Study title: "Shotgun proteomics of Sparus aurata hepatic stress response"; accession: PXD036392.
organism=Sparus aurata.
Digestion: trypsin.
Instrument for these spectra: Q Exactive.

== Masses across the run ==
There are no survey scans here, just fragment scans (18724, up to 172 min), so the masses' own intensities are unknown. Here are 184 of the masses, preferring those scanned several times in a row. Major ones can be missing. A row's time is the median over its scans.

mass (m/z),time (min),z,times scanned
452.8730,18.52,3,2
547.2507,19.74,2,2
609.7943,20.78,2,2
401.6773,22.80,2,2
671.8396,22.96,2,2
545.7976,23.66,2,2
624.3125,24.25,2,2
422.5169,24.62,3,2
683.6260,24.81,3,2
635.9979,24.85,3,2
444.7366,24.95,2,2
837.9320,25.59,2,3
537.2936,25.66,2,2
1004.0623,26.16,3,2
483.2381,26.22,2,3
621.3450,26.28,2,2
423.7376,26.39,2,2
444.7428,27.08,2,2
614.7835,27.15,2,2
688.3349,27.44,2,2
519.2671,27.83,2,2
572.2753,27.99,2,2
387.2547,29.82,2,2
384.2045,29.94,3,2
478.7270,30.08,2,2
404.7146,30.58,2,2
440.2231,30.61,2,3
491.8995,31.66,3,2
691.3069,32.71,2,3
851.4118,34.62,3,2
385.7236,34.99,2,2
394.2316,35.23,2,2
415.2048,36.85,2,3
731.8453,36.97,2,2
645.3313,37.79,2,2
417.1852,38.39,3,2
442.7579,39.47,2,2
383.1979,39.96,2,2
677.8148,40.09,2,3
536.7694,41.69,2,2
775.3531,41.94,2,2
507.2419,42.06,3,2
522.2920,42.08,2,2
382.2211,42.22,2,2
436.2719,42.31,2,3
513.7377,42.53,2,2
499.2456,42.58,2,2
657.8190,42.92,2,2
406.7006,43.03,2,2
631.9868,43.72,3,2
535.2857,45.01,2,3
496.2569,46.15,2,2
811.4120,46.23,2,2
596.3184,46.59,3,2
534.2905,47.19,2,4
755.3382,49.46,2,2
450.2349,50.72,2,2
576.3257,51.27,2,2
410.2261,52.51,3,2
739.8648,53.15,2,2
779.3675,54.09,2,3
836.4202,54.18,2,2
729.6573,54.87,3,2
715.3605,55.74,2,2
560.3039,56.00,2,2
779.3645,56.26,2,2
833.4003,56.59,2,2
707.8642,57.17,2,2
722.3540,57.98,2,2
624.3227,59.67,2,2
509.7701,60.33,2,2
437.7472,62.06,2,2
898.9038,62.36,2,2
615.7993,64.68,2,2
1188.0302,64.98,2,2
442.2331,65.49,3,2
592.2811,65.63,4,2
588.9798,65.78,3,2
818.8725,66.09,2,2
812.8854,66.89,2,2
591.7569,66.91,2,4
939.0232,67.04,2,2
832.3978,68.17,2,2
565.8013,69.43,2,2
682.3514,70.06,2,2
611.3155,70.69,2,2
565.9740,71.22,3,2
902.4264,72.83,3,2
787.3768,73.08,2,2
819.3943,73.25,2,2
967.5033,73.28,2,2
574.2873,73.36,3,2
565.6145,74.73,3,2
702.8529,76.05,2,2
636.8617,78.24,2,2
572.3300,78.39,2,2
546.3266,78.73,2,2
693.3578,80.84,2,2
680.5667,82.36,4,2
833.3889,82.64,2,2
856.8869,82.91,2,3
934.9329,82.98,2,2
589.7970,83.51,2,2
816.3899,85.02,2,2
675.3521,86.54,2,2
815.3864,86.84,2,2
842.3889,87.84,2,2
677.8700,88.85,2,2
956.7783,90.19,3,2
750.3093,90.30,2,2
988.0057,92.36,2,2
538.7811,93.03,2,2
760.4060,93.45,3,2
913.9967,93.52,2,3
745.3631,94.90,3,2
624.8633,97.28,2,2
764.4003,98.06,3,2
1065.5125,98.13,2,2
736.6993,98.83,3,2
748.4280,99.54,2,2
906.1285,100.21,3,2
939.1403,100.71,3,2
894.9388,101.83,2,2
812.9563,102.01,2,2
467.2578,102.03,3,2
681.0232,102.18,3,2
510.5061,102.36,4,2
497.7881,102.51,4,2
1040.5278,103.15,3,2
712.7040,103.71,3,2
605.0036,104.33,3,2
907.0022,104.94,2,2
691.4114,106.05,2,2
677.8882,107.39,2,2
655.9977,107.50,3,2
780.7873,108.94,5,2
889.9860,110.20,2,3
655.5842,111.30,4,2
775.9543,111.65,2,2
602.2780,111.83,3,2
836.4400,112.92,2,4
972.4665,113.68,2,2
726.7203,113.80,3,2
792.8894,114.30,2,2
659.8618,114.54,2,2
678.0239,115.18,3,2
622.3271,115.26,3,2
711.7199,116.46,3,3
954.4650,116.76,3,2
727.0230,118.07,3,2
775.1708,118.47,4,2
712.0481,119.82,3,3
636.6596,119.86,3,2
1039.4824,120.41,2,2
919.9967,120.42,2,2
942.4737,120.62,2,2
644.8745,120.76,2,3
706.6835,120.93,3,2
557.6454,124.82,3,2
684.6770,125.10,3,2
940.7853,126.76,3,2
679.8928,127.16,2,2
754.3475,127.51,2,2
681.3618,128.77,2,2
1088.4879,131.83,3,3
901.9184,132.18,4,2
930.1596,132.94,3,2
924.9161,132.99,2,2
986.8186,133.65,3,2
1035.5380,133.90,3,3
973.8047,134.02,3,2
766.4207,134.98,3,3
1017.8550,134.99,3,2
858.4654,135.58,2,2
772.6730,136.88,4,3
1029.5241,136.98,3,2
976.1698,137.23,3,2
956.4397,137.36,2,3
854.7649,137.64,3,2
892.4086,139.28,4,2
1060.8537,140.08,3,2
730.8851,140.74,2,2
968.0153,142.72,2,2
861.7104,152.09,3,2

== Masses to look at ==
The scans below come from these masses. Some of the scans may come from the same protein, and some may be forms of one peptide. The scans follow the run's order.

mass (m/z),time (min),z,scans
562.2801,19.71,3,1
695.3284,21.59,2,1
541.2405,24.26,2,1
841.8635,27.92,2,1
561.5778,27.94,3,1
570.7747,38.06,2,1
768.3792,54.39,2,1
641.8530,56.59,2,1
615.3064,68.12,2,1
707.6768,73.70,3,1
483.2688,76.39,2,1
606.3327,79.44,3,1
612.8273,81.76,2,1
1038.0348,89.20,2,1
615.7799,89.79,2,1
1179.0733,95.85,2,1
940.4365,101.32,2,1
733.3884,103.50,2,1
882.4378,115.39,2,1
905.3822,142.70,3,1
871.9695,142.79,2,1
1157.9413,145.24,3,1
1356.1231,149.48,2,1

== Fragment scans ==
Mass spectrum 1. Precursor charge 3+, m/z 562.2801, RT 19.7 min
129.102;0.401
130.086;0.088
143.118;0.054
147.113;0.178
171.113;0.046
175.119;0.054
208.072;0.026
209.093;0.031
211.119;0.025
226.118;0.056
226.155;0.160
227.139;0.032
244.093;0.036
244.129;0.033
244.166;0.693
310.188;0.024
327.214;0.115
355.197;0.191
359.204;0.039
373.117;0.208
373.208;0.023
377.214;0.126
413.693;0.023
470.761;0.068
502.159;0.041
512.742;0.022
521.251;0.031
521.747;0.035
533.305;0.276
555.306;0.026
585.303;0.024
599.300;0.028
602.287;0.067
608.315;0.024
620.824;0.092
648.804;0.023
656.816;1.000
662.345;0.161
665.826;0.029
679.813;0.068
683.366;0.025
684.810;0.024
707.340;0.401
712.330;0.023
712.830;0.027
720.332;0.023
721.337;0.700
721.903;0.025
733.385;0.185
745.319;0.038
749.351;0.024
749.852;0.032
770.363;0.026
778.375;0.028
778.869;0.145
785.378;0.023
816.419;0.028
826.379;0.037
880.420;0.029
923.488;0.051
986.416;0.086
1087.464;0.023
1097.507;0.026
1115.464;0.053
Fragment matches: 147.113 y1; 244.166 y2; 373.208 y3; 745.319 y6; 679.813 y11++; 171.113 b2; 327.214 b3; 555.306 b5; 683.366 b6; 470.761 b8++; 599.300 b10++; 656.816 b11++; 721.337 b12++; 129.102 y1-H2O; 130.086 y1-NH3; 226.155 y2-H2O; 227.139 y2-NH3; 355.197 y3-H2O; 749.351 y12-NH3++; 310.188 b3-NH3; 923.488 b8-NH3; 712.330 b12-H2O++; 712.830 b12-NH3++; 143.118 a2; 373.117 PC(cam)D internal; 502.159 PC(cam)DE internal; 749.852 y12-NH3++ isotope
Peptide call: VARPMQTRPC(cam)DEPK - 99%

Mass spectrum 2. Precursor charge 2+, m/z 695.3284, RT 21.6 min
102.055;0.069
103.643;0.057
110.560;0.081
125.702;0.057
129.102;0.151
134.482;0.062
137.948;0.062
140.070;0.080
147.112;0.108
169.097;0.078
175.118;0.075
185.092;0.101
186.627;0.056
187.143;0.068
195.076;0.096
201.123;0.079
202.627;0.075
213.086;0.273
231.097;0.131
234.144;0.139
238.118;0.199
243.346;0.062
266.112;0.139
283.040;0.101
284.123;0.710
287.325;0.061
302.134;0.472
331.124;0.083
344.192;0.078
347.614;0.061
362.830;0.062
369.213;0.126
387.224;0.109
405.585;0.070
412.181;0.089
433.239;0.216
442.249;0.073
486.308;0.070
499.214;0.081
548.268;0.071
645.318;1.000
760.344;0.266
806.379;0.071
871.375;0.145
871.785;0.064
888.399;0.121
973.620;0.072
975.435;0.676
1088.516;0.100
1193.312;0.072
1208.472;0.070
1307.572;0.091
Fragment matches: 147.112 y1; 234.144 y2; 433.239 y4; 548.268 y5; 645.318 y6; 760.344 y7; 888.399 y8; 975.435 y9; 1088.516 y10; 231.097 b2; 302.134 b3; 129.102 y1-H2O; 344.192 y3-H2O; 871.375 y8-NH3; 213.086 b2-H2O; 284.123 b3-H2O; 102.055 a1; 201.123 IS internal; 331.124 SQD internal; 412.181 PDAQ internal; 499.214 PDAQS internal
Peptide call: ETAISQDPDAQSK - 99%

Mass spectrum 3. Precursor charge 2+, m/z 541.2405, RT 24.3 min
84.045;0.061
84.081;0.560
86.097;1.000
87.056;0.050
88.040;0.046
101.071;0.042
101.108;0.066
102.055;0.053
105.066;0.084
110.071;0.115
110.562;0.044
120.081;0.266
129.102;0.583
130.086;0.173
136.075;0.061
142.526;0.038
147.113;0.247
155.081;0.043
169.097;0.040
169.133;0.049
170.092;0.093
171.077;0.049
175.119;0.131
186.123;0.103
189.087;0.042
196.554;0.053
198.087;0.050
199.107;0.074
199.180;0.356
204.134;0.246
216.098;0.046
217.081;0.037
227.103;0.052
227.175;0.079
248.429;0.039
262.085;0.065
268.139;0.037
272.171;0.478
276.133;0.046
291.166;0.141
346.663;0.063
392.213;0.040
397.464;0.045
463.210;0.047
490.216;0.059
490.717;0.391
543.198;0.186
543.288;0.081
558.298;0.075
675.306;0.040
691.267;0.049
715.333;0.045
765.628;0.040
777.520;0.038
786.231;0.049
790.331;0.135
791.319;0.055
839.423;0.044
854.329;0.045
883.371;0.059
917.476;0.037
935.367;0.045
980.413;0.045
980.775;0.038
Fragment matches: 147.113 y1; 204.134 y2; 291.166 y3; 392.213 y4; 268.139 b2; 543.198 b4; 791.319 b6; 935.367 b8; 129.102 y1-H2O; 130.086 y1-NH3; 186.123 y2-H2O; 84.045 a1; 84.081 K-NH3 immonium; 88.040 D immonium; 101.071 Q immonium; 101.108 K immonium; 120.081 F immonium
Peptide call: (pyro)-QRC(cam)DFTSGK - 99%

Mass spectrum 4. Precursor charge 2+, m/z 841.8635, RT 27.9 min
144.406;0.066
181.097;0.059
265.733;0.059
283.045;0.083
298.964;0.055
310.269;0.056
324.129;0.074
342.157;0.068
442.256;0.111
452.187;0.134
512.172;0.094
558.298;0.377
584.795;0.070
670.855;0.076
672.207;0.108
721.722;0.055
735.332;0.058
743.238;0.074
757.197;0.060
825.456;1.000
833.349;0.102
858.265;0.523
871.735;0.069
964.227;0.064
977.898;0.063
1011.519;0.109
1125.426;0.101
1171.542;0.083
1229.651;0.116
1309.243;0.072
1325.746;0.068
Fragment matches: 558.298 y6; 825.456 y9; 1011.519 y11; 1171.542 y12; 512.172 b5; 672.207 b6; 743.238 b7; 858.265 b8; 1125.426 b11; 833.349 precursor-NH3++
Peptide call: DSGDHC(cam)ADPGIPAGASR - 90%

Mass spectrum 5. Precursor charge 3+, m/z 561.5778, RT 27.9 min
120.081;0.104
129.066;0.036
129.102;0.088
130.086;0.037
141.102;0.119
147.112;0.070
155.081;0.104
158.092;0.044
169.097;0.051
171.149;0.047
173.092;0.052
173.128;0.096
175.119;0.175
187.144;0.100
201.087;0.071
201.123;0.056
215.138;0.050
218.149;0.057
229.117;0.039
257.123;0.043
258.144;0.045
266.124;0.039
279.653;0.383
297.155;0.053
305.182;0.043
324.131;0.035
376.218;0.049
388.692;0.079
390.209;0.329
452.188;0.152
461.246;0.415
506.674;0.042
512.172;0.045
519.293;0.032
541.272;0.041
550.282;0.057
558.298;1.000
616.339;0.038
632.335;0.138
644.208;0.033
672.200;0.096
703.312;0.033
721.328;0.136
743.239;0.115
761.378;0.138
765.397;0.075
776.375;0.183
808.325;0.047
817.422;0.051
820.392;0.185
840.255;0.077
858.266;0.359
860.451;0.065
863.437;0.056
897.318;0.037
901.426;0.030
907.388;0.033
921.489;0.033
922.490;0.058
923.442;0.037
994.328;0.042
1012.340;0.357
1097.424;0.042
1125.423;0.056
Same neutral mass as scan 4, in a different charge state and at about the same time. The peaks in common include scan 4's b5, b6, b7, b8, b11 and y6.
Fragment matches: 175.119 y1; 390.209 y4; 461.246 y5; 558.298 y6; 279.653 y6++; 512.172 b5; 672.200 b6; 743.239 b7; 858.266 b8; 1012.340 b10; 506.674 b10++; 1125.423 b11; 158.092 y1-NH3; 541.272 y6-NH3; 703.312 y14-H2O++; 840.255 b8-H2O; 994.328 b10-H2O; 644.208 a6; 1097.424 a11; 129.066 AG internal; 141.102 PA-CO internal; 155.081 PG internal; 169.097 PA internal; 297.155 PAGA internal
Peptide call: DSGDHC(cam)ADPGIPAGASR - 99%

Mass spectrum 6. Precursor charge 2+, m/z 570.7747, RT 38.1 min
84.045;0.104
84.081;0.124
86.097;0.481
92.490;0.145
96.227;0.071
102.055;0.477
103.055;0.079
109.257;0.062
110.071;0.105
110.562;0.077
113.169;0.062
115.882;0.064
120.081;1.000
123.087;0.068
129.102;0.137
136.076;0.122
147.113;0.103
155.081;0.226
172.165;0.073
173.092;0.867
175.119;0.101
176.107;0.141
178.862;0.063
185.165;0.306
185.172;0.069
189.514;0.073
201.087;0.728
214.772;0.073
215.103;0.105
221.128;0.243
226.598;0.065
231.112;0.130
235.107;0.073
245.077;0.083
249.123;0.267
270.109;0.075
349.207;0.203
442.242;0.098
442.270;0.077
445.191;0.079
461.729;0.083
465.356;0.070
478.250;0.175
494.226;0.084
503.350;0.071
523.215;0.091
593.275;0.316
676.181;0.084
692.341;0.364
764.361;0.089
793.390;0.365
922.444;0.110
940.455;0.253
Fragment matches: 147.113 y1; 349.207 y3; 478.250 y4; 593.275 y5; 692.341 y6; 793.390 y7; 940.455 y8; 201.087 b2; 129.102 y1-H2O; 922.444 y8-H2O; 461.729 y8-H2O++; 173.092 a2; 215.103 VD internal; 221.128 FT-CO internal; 231.112 FT-H2O internal; 245.077 DE internal; 249.123 FT internal; 445.191 TVDE internal; 84.045 E-H2O immonium; 84.081 K-NH3 immonium; 102.055 E immonium; 120.081 F immonium
Peptide call: AEFTVDETTK - 99%

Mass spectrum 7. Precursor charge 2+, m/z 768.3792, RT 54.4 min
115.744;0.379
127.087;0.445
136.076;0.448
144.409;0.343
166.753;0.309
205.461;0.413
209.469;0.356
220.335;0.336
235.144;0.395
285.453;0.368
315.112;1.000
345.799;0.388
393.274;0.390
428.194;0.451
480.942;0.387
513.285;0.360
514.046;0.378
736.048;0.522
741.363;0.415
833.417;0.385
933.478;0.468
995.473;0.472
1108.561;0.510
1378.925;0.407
Fragment matches: 995.473 y9; 1108.561 y10; 315.112 b3; 428.194 b4; 127.087 a2; 136.076 Y immonium
Peptide call: GPC(cam)IIYNQDAGVTK - 60%

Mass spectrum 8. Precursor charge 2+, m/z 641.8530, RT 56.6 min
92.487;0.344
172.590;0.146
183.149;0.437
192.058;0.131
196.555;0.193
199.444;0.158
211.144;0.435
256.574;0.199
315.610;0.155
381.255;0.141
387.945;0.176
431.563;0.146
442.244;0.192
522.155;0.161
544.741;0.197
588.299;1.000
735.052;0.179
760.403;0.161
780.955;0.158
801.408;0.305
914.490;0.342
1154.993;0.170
Fragment matches: no assignments
Peptide call: no confident match

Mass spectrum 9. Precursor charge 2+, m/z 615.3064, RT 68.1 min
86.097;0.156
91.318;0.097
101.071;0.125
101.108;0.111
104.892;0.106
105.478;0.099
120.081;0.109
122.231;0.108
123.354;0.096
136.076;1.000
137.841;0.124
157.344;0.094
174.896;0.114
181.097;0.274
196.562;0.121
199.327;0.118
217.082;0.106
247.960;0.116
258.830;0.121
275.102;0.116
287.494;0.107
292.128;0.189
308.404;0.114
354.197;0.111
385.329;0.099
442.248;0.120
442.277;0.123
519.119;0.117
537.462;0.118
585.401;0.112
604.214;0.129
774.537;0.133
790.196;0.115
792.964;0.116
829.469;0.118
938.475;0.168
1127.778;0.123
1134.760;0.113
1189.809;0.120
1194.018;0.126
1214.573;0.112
Fragment matches: 938.475 y8; 292.128 b2; 275.102 b2-NH3; 86.097 L/I immonium; 101.071 Q immonium; 101.108 K immonium; 120.081 F immonium; 136.076 Y immonium
Peptide call: YQDTFSVIEK - 60%

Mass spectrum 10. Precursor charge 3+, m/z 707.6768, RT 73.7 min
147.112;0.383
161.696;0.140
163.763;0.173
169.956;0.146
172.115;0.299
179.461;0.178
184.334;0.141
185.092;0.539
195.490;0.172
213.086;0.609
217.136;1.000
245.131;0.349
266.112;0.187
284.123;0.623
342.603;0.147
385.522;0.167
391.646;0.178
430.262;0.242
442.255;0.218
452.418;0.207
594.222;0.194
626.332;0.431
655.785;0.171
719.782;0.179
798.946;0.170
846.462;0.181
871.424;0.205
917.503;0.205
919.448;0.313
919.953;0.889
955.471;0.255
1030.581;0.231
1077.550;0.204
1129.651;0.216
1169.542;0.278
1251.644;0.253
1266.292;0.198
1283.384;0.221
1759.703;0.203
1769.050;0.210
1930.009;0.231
Fragment matches: 147.112 y1; 430.262 y4; 626.332 y11++; 919.448 y16++; 213.086 b2; 284.123 b3; 266.112 b3-H2O; 185.092 a2
Peptide call: DPAPTSWDWRDHGAVSPVK - 90%
Further peaks fit a co-eluting peptide: SAQVLASQLGNSLK [z=2] - 846.462 y8; 917.503 y9; 1030.581 y10; 1129.651 y11

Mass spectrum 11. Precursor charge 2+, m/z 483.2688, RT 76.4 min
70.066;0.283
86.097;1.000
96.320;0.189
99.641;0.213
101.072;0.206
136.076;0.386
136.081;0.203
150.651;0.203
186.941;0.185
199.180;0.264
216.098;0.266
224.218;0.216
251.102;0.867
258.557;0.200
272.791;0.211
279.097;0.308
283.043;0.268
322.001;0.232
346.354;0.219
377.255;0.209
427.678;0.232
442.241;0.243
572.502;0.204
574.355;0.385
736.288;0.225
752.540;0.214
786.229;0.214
Fragment matches: 574.355 y5; 279.097 b2; 251.102 a2; 86.097 L/I immonium; 101.072 Q immonium; 136.076 Y immonium
Peptide call: DYISQVIK - 90%

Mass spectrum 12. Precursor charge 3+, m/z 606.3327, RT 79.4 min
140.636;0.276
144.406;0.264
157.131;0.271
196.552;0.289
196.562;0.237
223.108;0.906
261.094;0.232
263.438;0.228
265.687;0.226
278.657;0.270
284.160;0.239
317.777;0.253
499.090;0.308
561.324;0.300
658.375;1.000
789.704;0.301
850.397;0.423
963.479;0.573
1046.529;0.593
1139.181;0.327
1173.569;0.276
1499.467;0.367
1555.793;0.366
Fragment matches: 561.324 y5; 658.375 y6; 1046.529 b10; 284.160 PSV internal
Peptide call: FSARPSSLEAIPSVVEK - 60%

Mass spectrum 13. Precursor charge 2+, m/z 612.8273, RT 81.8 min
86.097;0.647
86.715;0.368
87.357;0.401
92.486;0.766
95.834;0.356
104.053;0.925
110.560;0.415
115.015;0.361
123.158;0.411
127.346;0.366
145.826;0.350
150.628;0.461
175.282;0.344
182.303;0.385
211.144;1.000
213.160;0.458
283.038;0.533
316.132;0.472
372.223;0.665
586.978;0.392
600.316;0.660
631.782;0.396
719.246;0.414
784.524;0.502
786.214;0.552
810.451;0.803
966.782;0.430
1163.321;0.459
Fragment matches: 372.223 y3; 600.316 y5; 810.451 y7; 316.132 b3; 86.097 L/I immonium; 104.053 M immonium
Peptide call: SPMVPLPMPQK - 90%

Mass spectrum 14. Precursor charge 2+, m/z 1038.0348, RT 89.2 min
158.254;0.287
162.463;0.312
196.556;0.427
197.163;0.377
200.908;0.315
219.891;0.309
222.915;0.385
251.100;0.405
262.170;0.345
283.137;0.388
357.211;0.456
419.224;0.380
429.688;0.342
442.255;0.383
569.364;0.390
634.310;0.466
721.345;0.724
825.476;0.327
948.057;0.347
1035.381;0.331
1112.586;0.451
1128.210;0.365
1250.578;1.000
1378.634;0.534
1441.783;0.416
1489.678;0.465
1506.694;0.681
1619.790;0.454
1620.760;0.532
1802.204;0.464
Fragment matches: 419.224 y4; 634.310 y6; 721.345 y7; 1250.578 y12; 1378.634 y13; 1506.694 y14; 1619.790 y15; 357.211 b3; 569.364 b5; 825.476 b7; 1112.586 b10; 1489.678 y14-NH3
Peptide call: KLDVLQQTADEISSQTGNK - 99%

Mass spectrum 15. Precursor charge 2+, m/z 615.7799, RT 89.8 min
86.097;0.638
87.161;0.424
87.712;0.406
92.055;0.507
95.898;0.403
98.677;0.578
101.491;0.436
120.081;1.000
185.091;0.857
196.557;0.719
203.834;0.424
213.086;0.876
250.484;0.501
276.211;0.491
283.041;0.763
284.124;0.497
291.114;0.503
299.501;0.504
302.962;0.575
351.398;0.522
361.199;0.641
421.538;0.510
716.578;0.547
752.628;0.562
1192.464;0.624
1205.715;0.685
Fragment matches: 361.199 y2; 213.086 b2; 284.124 b3; 185.091 a2
Peptide call: DPAPTSWDWR - 90%

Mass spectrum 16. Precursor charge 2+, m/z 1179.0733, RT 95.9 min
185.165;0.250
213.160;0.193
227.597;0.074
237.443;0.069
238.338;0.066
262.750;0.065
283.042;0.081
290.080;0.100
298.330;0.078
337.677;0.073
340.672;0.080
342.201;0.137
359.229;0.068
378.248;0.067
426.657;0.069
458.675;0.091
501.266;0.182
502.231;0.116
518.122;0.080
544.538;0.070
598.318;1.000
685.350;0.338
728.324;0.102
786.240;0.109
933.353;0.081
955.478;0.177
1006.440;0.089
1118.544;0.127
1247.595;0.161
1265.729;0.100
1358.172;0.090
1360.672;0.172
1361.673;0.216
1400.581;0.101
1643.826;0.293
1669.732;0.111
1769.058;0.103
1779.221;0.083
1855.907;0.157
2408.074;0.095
Fragment matches: 501.266 y4; 598.318 y5; 685.350 y6; 955.478 y9; 1118.544 y10; 1247.595 y11; 1360.672 y12; 1643.826 y15; 1855.907 y17; 213.160 b2; 342.201 b3; 502.231 b4; 185.165 a2; 290.080 EC(cam) internal; 1361.673 y12 isotope
Peptide call: LVEC(cam)PDPSVLEYGNVSPPQEK - 99%

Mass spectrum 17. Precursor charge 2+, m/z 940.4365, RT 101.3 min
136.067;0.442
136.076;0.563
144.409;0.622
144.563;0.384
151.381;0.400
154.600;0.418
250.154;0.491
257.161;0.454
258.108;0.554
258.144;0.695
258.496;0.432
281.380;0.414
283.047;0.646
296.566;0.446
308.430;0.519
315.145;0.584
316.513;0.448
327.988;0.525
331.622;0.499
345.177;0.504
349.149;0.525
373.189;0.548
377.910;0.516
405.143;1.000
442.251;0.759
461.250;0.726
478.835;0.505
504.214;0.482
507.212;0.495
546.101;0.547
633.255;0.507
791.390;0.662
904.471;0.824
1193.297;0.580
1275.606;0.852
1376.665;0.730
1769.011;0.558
Fragment matches: 461.250 y3; 791.390 y6; 904.471 y7; 1275.606 y10; 1376.665 y11; 405.143 b4; 504.214 b5; 257.161 y2-H2O; 258.144 y2-NH3
Peptide call: MGTDVTDQQLGC(cam)LWQK - 90%

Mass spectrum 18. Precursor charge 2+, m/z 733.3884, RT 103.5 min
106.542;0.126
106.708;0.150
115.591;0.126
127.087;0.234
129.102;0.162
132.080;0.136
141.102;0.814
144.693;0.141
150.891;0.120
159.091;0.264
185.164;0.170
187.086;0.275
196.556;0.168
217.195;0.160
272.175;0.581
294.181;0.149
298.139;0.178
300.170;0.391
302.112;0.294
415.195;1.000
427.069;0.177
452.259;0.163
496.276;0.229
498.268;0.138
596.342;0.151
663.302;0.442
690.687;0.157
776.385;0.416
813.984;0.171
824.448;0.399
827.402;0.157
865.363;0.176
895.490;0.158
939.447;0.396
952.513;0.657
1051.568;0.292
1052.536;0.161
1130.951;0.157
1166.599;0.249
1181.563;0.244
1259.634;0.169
Fragment matches: 294.181 y2; 496.276 y4; 824.448 y8; 895.490 y9; 952.513 y10; 1051.568 y11; 1166.599 y12; 300.170 b2; 415.195 b3; 129.102 y1-H2O; 272.175 a2; 302.112 WD internal; 159.091 W immonium
Peptide call: LWDVGAGTAVTTFK - 99%

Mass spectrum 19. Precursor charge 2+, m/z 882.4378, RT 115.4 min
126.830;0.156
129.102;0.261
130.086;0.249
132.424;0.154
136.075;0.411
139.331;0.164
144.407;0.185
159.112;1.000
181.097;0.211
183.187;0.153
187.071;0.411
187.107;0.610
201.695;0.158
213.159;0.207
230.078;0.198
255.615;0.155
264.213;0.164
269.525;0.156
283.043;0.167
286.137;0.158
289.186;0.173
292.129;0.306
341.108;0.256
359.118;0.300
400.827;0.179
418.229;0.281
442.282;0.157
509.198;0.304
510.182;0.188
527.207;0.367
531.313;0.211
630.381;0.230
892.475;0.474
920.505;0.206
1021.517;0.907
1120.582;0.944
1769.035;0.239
Fragment matches: 289.186 y3; 418.229 y4; 531.313 y5; 630.381 y6; 892.475 y8; 1021.517 y9; 1120.582 y10; 187.107 b2; 129.102 y1-H2O; 130.086 y1-NH3; 527.207 b6-H2O; 159.112 a2; 187.071 GE internal; 213.159 VI internal; 230.078 GDG internal; 286.137 GEV internal; 359.118 GDGE internal
Peptide call: SVGDGEVVEFDVIEAAK - 99%

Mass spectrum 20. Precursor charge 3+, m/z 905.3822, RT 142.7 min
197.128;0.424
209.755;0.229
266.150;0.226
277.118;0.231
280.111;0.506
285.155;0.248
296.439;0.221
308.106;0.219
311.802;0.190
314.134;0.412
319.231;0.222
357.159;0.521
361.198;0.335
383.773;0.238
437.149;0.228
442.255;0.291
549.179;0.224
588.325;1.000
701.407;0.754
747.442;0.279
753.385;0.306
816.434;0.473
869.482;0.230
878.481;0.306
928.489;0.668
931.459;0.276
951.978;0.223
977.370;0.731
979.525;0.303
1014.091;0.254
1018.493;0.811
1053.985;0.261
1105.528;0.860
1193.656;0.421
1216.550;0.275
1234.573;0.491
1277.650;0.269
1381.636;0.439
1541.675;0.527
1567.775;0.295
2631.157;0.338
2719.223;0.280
Fragment matches: 361.198 y2; 588.325 y5; 701.407 y6; 816.434 y7; 931.459 y8; 1018.493 y9; 1105.528 y10; 1234.573 y11; 1381.636 y12; 1541.675 y13; 549.179 b4; 977.370 b8; 1216.550 y11-H2O; 197.128 PV internal; 277.118 FE internal; 280.111 C(cam)F-CO internal; 308.106 C(cam)F internal; 357.159 PVC(cam) internal; 437.149 C(cam)FE internal
Peptide call: C(cam)C(cam)LDEGLEPVC(cam)FESSDDIGGLWR - 90%

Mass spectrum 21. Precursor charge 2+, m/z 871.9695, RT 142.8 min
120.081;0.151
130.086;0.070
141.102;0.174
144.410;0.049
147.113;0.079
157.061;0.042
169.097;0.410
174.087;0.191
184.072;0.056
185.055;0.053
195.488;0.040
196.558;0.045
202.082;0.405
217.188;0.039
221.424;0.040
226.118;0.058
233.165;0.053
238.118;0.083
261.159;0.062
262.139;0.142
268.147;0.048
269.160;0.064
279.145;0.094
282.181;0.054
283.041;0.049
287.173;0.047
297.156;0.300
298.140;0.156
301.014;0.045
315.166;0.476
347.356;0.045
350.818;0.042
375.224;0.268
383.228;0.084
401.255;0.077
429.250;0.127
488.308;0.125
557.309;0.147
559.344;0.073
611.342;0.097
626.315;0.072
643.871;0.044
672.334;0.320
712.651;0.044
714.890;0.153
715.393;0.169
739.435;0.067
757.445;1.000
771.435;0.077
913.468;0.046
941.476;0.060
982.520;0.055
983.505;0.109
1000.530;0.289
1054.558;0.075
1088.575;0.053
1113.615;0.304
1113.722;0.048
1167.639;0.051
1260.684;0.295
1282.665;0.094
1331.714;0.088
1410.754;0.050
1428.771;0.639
Fragment matches: 147.113 y1; 262.139 y2; 375.224 y3; 488.308 y4; 559.344 y5; 757.445 y7; 1000.530 y9; 1113.615 y10; 557.309 y10++; 1260.684 y11; 1331.714 y12; 1428.771 y13; 714.890 y13++; 771.435 y14++; 202.082 b2; 315.166 b3; 130.086 y1-NH3; 739.435 y7-H2O; 982.520 y9-H2O; 983.505 y9-NH3; 1410.754 y13-H2O; 184.072 b2-H2O; 185.055 b2-NH3; 297.156 b3-H2O; 298.140 b3-NH3; 174.087 a2; 287.173 a3; 141.102 PA-CO internal; 169.097 PA internal; 233.165 FL-CO internal; 261.159 FL internal; 282.181 LPA internal; 383.228 PTAL internal; 429.250 LPAF internal; 611.342 PTALLD internal; 672.334 PAFLQD internal; 120.081 F immonium; 715.393 y13++ isotope
Peptide call: NSLPAFLQDPTALLDK - 99%

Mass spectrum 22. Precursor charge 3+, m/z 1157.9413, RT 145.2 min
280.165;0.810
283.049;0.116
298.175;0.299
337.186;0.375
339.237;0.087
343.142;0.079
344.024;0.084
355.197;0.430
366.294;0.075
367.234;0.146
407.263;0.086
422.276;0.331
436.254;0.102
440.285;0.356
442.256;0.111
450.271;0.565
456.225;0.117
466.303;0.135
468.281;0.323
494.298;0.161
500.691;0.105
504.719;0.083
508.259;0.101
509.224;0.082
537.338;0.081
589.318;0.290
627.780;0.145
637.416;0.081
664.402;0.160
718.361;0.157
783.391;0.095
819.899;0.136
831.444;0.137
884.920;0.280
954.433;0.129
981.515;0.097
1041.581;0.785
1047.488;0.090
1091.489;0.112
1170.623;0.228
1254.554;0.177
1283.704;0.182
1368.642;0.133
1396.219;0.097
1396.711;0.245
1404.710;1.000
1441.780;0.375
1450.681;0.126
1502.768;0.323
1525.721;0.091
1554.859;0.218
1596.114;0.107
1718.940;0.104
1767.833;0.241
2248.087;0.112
Fragment matches: 589.318 y5; 718.361 y6; 831.444 y7; 1041.581 y9; 1170.623 y10; 1283.704 y11; 1441.780 y13; 1554.859 y14; 1404.710 y24++; 1502.768 y26++; 355.197 b4; 468.281 b5; 664.402 b7; 337.186 b4-H2O; 450.271 b5-H2O; 440.285 a5; 280.165 LPS-H2O internal; 298.175 LPS internal; 407.263 LPVP internal; 436.254 PPLQ internal; 494.298 PSLPV internal
Peptide call: GLPSLPVPPLQQTC(cam)EHYISALEPIIEAEELK - 90%

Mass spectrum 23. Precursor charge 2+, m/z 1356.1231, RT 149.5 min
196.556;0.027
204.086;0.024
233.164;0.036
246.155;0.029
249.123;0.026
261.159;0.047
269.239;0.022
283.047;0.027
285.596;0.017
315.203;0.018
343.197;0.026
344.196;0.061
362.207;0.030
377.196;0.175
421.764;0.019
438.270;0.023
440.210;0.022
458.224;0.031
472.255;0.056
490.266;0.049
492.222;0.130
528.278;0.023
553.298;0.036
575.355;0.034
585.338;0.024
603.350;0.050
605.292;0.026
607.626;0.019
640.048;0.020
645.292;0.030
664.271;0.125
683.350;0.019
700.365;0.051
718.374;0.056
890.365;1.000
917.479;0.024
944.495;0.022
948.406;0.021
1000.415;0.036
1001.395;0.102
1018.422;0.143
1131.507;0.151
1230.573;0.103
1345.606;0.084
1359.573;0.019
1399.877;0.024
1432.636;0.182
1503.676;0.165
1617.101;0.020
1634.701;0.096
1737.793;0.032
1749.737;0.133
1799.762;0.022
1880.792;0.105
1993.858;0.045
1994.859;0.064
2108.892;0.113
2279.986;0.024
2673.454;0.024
Fragment matches: 246.155 y2; 377.196 y3; 492.222 y4; 664.271 y6; 890.365 y8; 1018.422 y9; 1131.507 y10; 1230.573 y11; 1345.606 y12; 1432.636 y13; 1503.676 y14; 1634.701 y15; 1749.737 y16; 1880.792 y17; 1993.858 y18; 2108.892 y19; 261.159 b2; 362.207 b3; 490.266 b5; 603.350 b6; 718.374 b7; 1000.415 y9-H2O; 1001.395 y9-NH3; 344.196 b3-H2O; 472.255 b5-H2O; 585.338 b6-H2O; 700.365 b7-H2O; 944.495 b9-H2O; 233.164 a2; 575.355 a6; 249.123 FT internal; 343.197 TAGI internal; 438.270 VLQP internal; 1994.859 y18 isotope
Peptide call: LFTAGIDLMDMASDVLQPEGDDMAR - 99%

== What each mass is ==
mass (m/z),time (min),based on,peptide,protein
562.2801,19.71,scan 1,VARPMQTRPC(cam)DEPK,a variant or close relative of Flavin-containing monooxygenase (A0A671V0K1)
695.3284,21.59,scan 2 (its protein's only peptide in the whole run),ETAISQDPDAQSK,DDX24 (rests on one peptide)
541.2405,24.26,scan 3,(pyro)-QRC(cam)DFTSGK,ctsf
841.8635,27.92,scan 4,DSGDHC(cam)ADPGIPAGASR,C3/C5 convertase (A0A671VIF6)
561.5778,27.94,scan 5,DSGDHC(cam)ADPGIPAGASR,C3/C5 convertase (A0A671VIF6)
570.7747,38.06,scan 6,AEFTVDETTK,SERPINA4
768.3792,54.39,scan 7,GPC(cam)IIYNQDAGVTK (uncertain),"RPL4, if the peptide is right"
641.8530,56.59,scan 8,no label,-
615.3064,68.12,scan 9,YQDTFSVIEK (uncertain),"ECH1, if the peptide is right"
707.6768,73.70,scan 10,DPAPTSWDWRDHGAVSPVK,ctsf
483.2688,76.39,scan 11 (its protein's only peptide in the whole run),DYISQVIK,SHMT2 (rests on one peptide)
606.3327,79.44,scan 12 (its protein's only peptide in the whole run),FSARPSSLEAIPSVVEK (uncertain),"HACL1, if the peptide is right (rests on one peptide)"
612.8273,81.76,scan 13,SPMVPLPMPQK,CRAT
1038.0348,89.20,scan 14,KLDVLQQTADEISSQTGNK,DECR1
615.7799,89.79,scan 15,DPAPTSWDWR,ctsf
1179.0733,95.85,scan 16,LVEC(cam)PDPSVLEYGNVSPPQEK,C3/C5 convertase (A0A671VIF6)
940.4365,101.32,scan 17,MGTDVTDQQLGC(cam)LWQK,WDR1
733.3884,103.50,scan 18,LWDVGAGTAVTTFK,WDR1
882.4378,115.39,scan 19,SVGDGEVVEFDVIEAAK,YBX2
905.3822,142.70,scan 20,C(cam)C(cam)LDEGLEPVC(cam)FESSDDIGGLWR,Flavin-containing monooxygenase (A0A671V0K1)
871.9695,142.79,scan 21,NSLPAFLQDPTALLDK,Flavin-containing monooxygenase (A0A671V0K1)
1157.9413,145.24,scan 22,GLPSLPVPPLQQTC(cam)EHYISALEPIIEAEELK,CRAT
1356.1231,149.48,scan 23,LFTAGIDLMDMASDVLQPEGDDMAR,ECH1

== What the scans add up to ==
- Scans 1, 20 and 21: 3 peptides of Flavin-containing monooxygenase (LOC115592073, A0A671V0K1) or of its close relatives.
- Scans 3, 10 and 15: 3 peptides of Cathepsin F (ctsf, A0A671YBA4). These scans cover residues 259-277 and 354-362 of its 474 residues.
- Scans 4, 5 and 16: 2 peptides of C3/C5 convertase (LOC115594248, A0A671VIF6). These scans cover residues 98-118 and 159-175 of its 765 residues.
- Scans 13 and 22: 2 peptides of Carnitine O-acetyltransferase (CRAT, A0A671VCC0). These scans cover residues 45-75 and 380-390 of its 636 residues.
- Scans 17 and 18: 2 peptides of WD repeat domain 1 (WDR1, A0A671UFW9). These scans cover residues 259-288 of its 602 residues.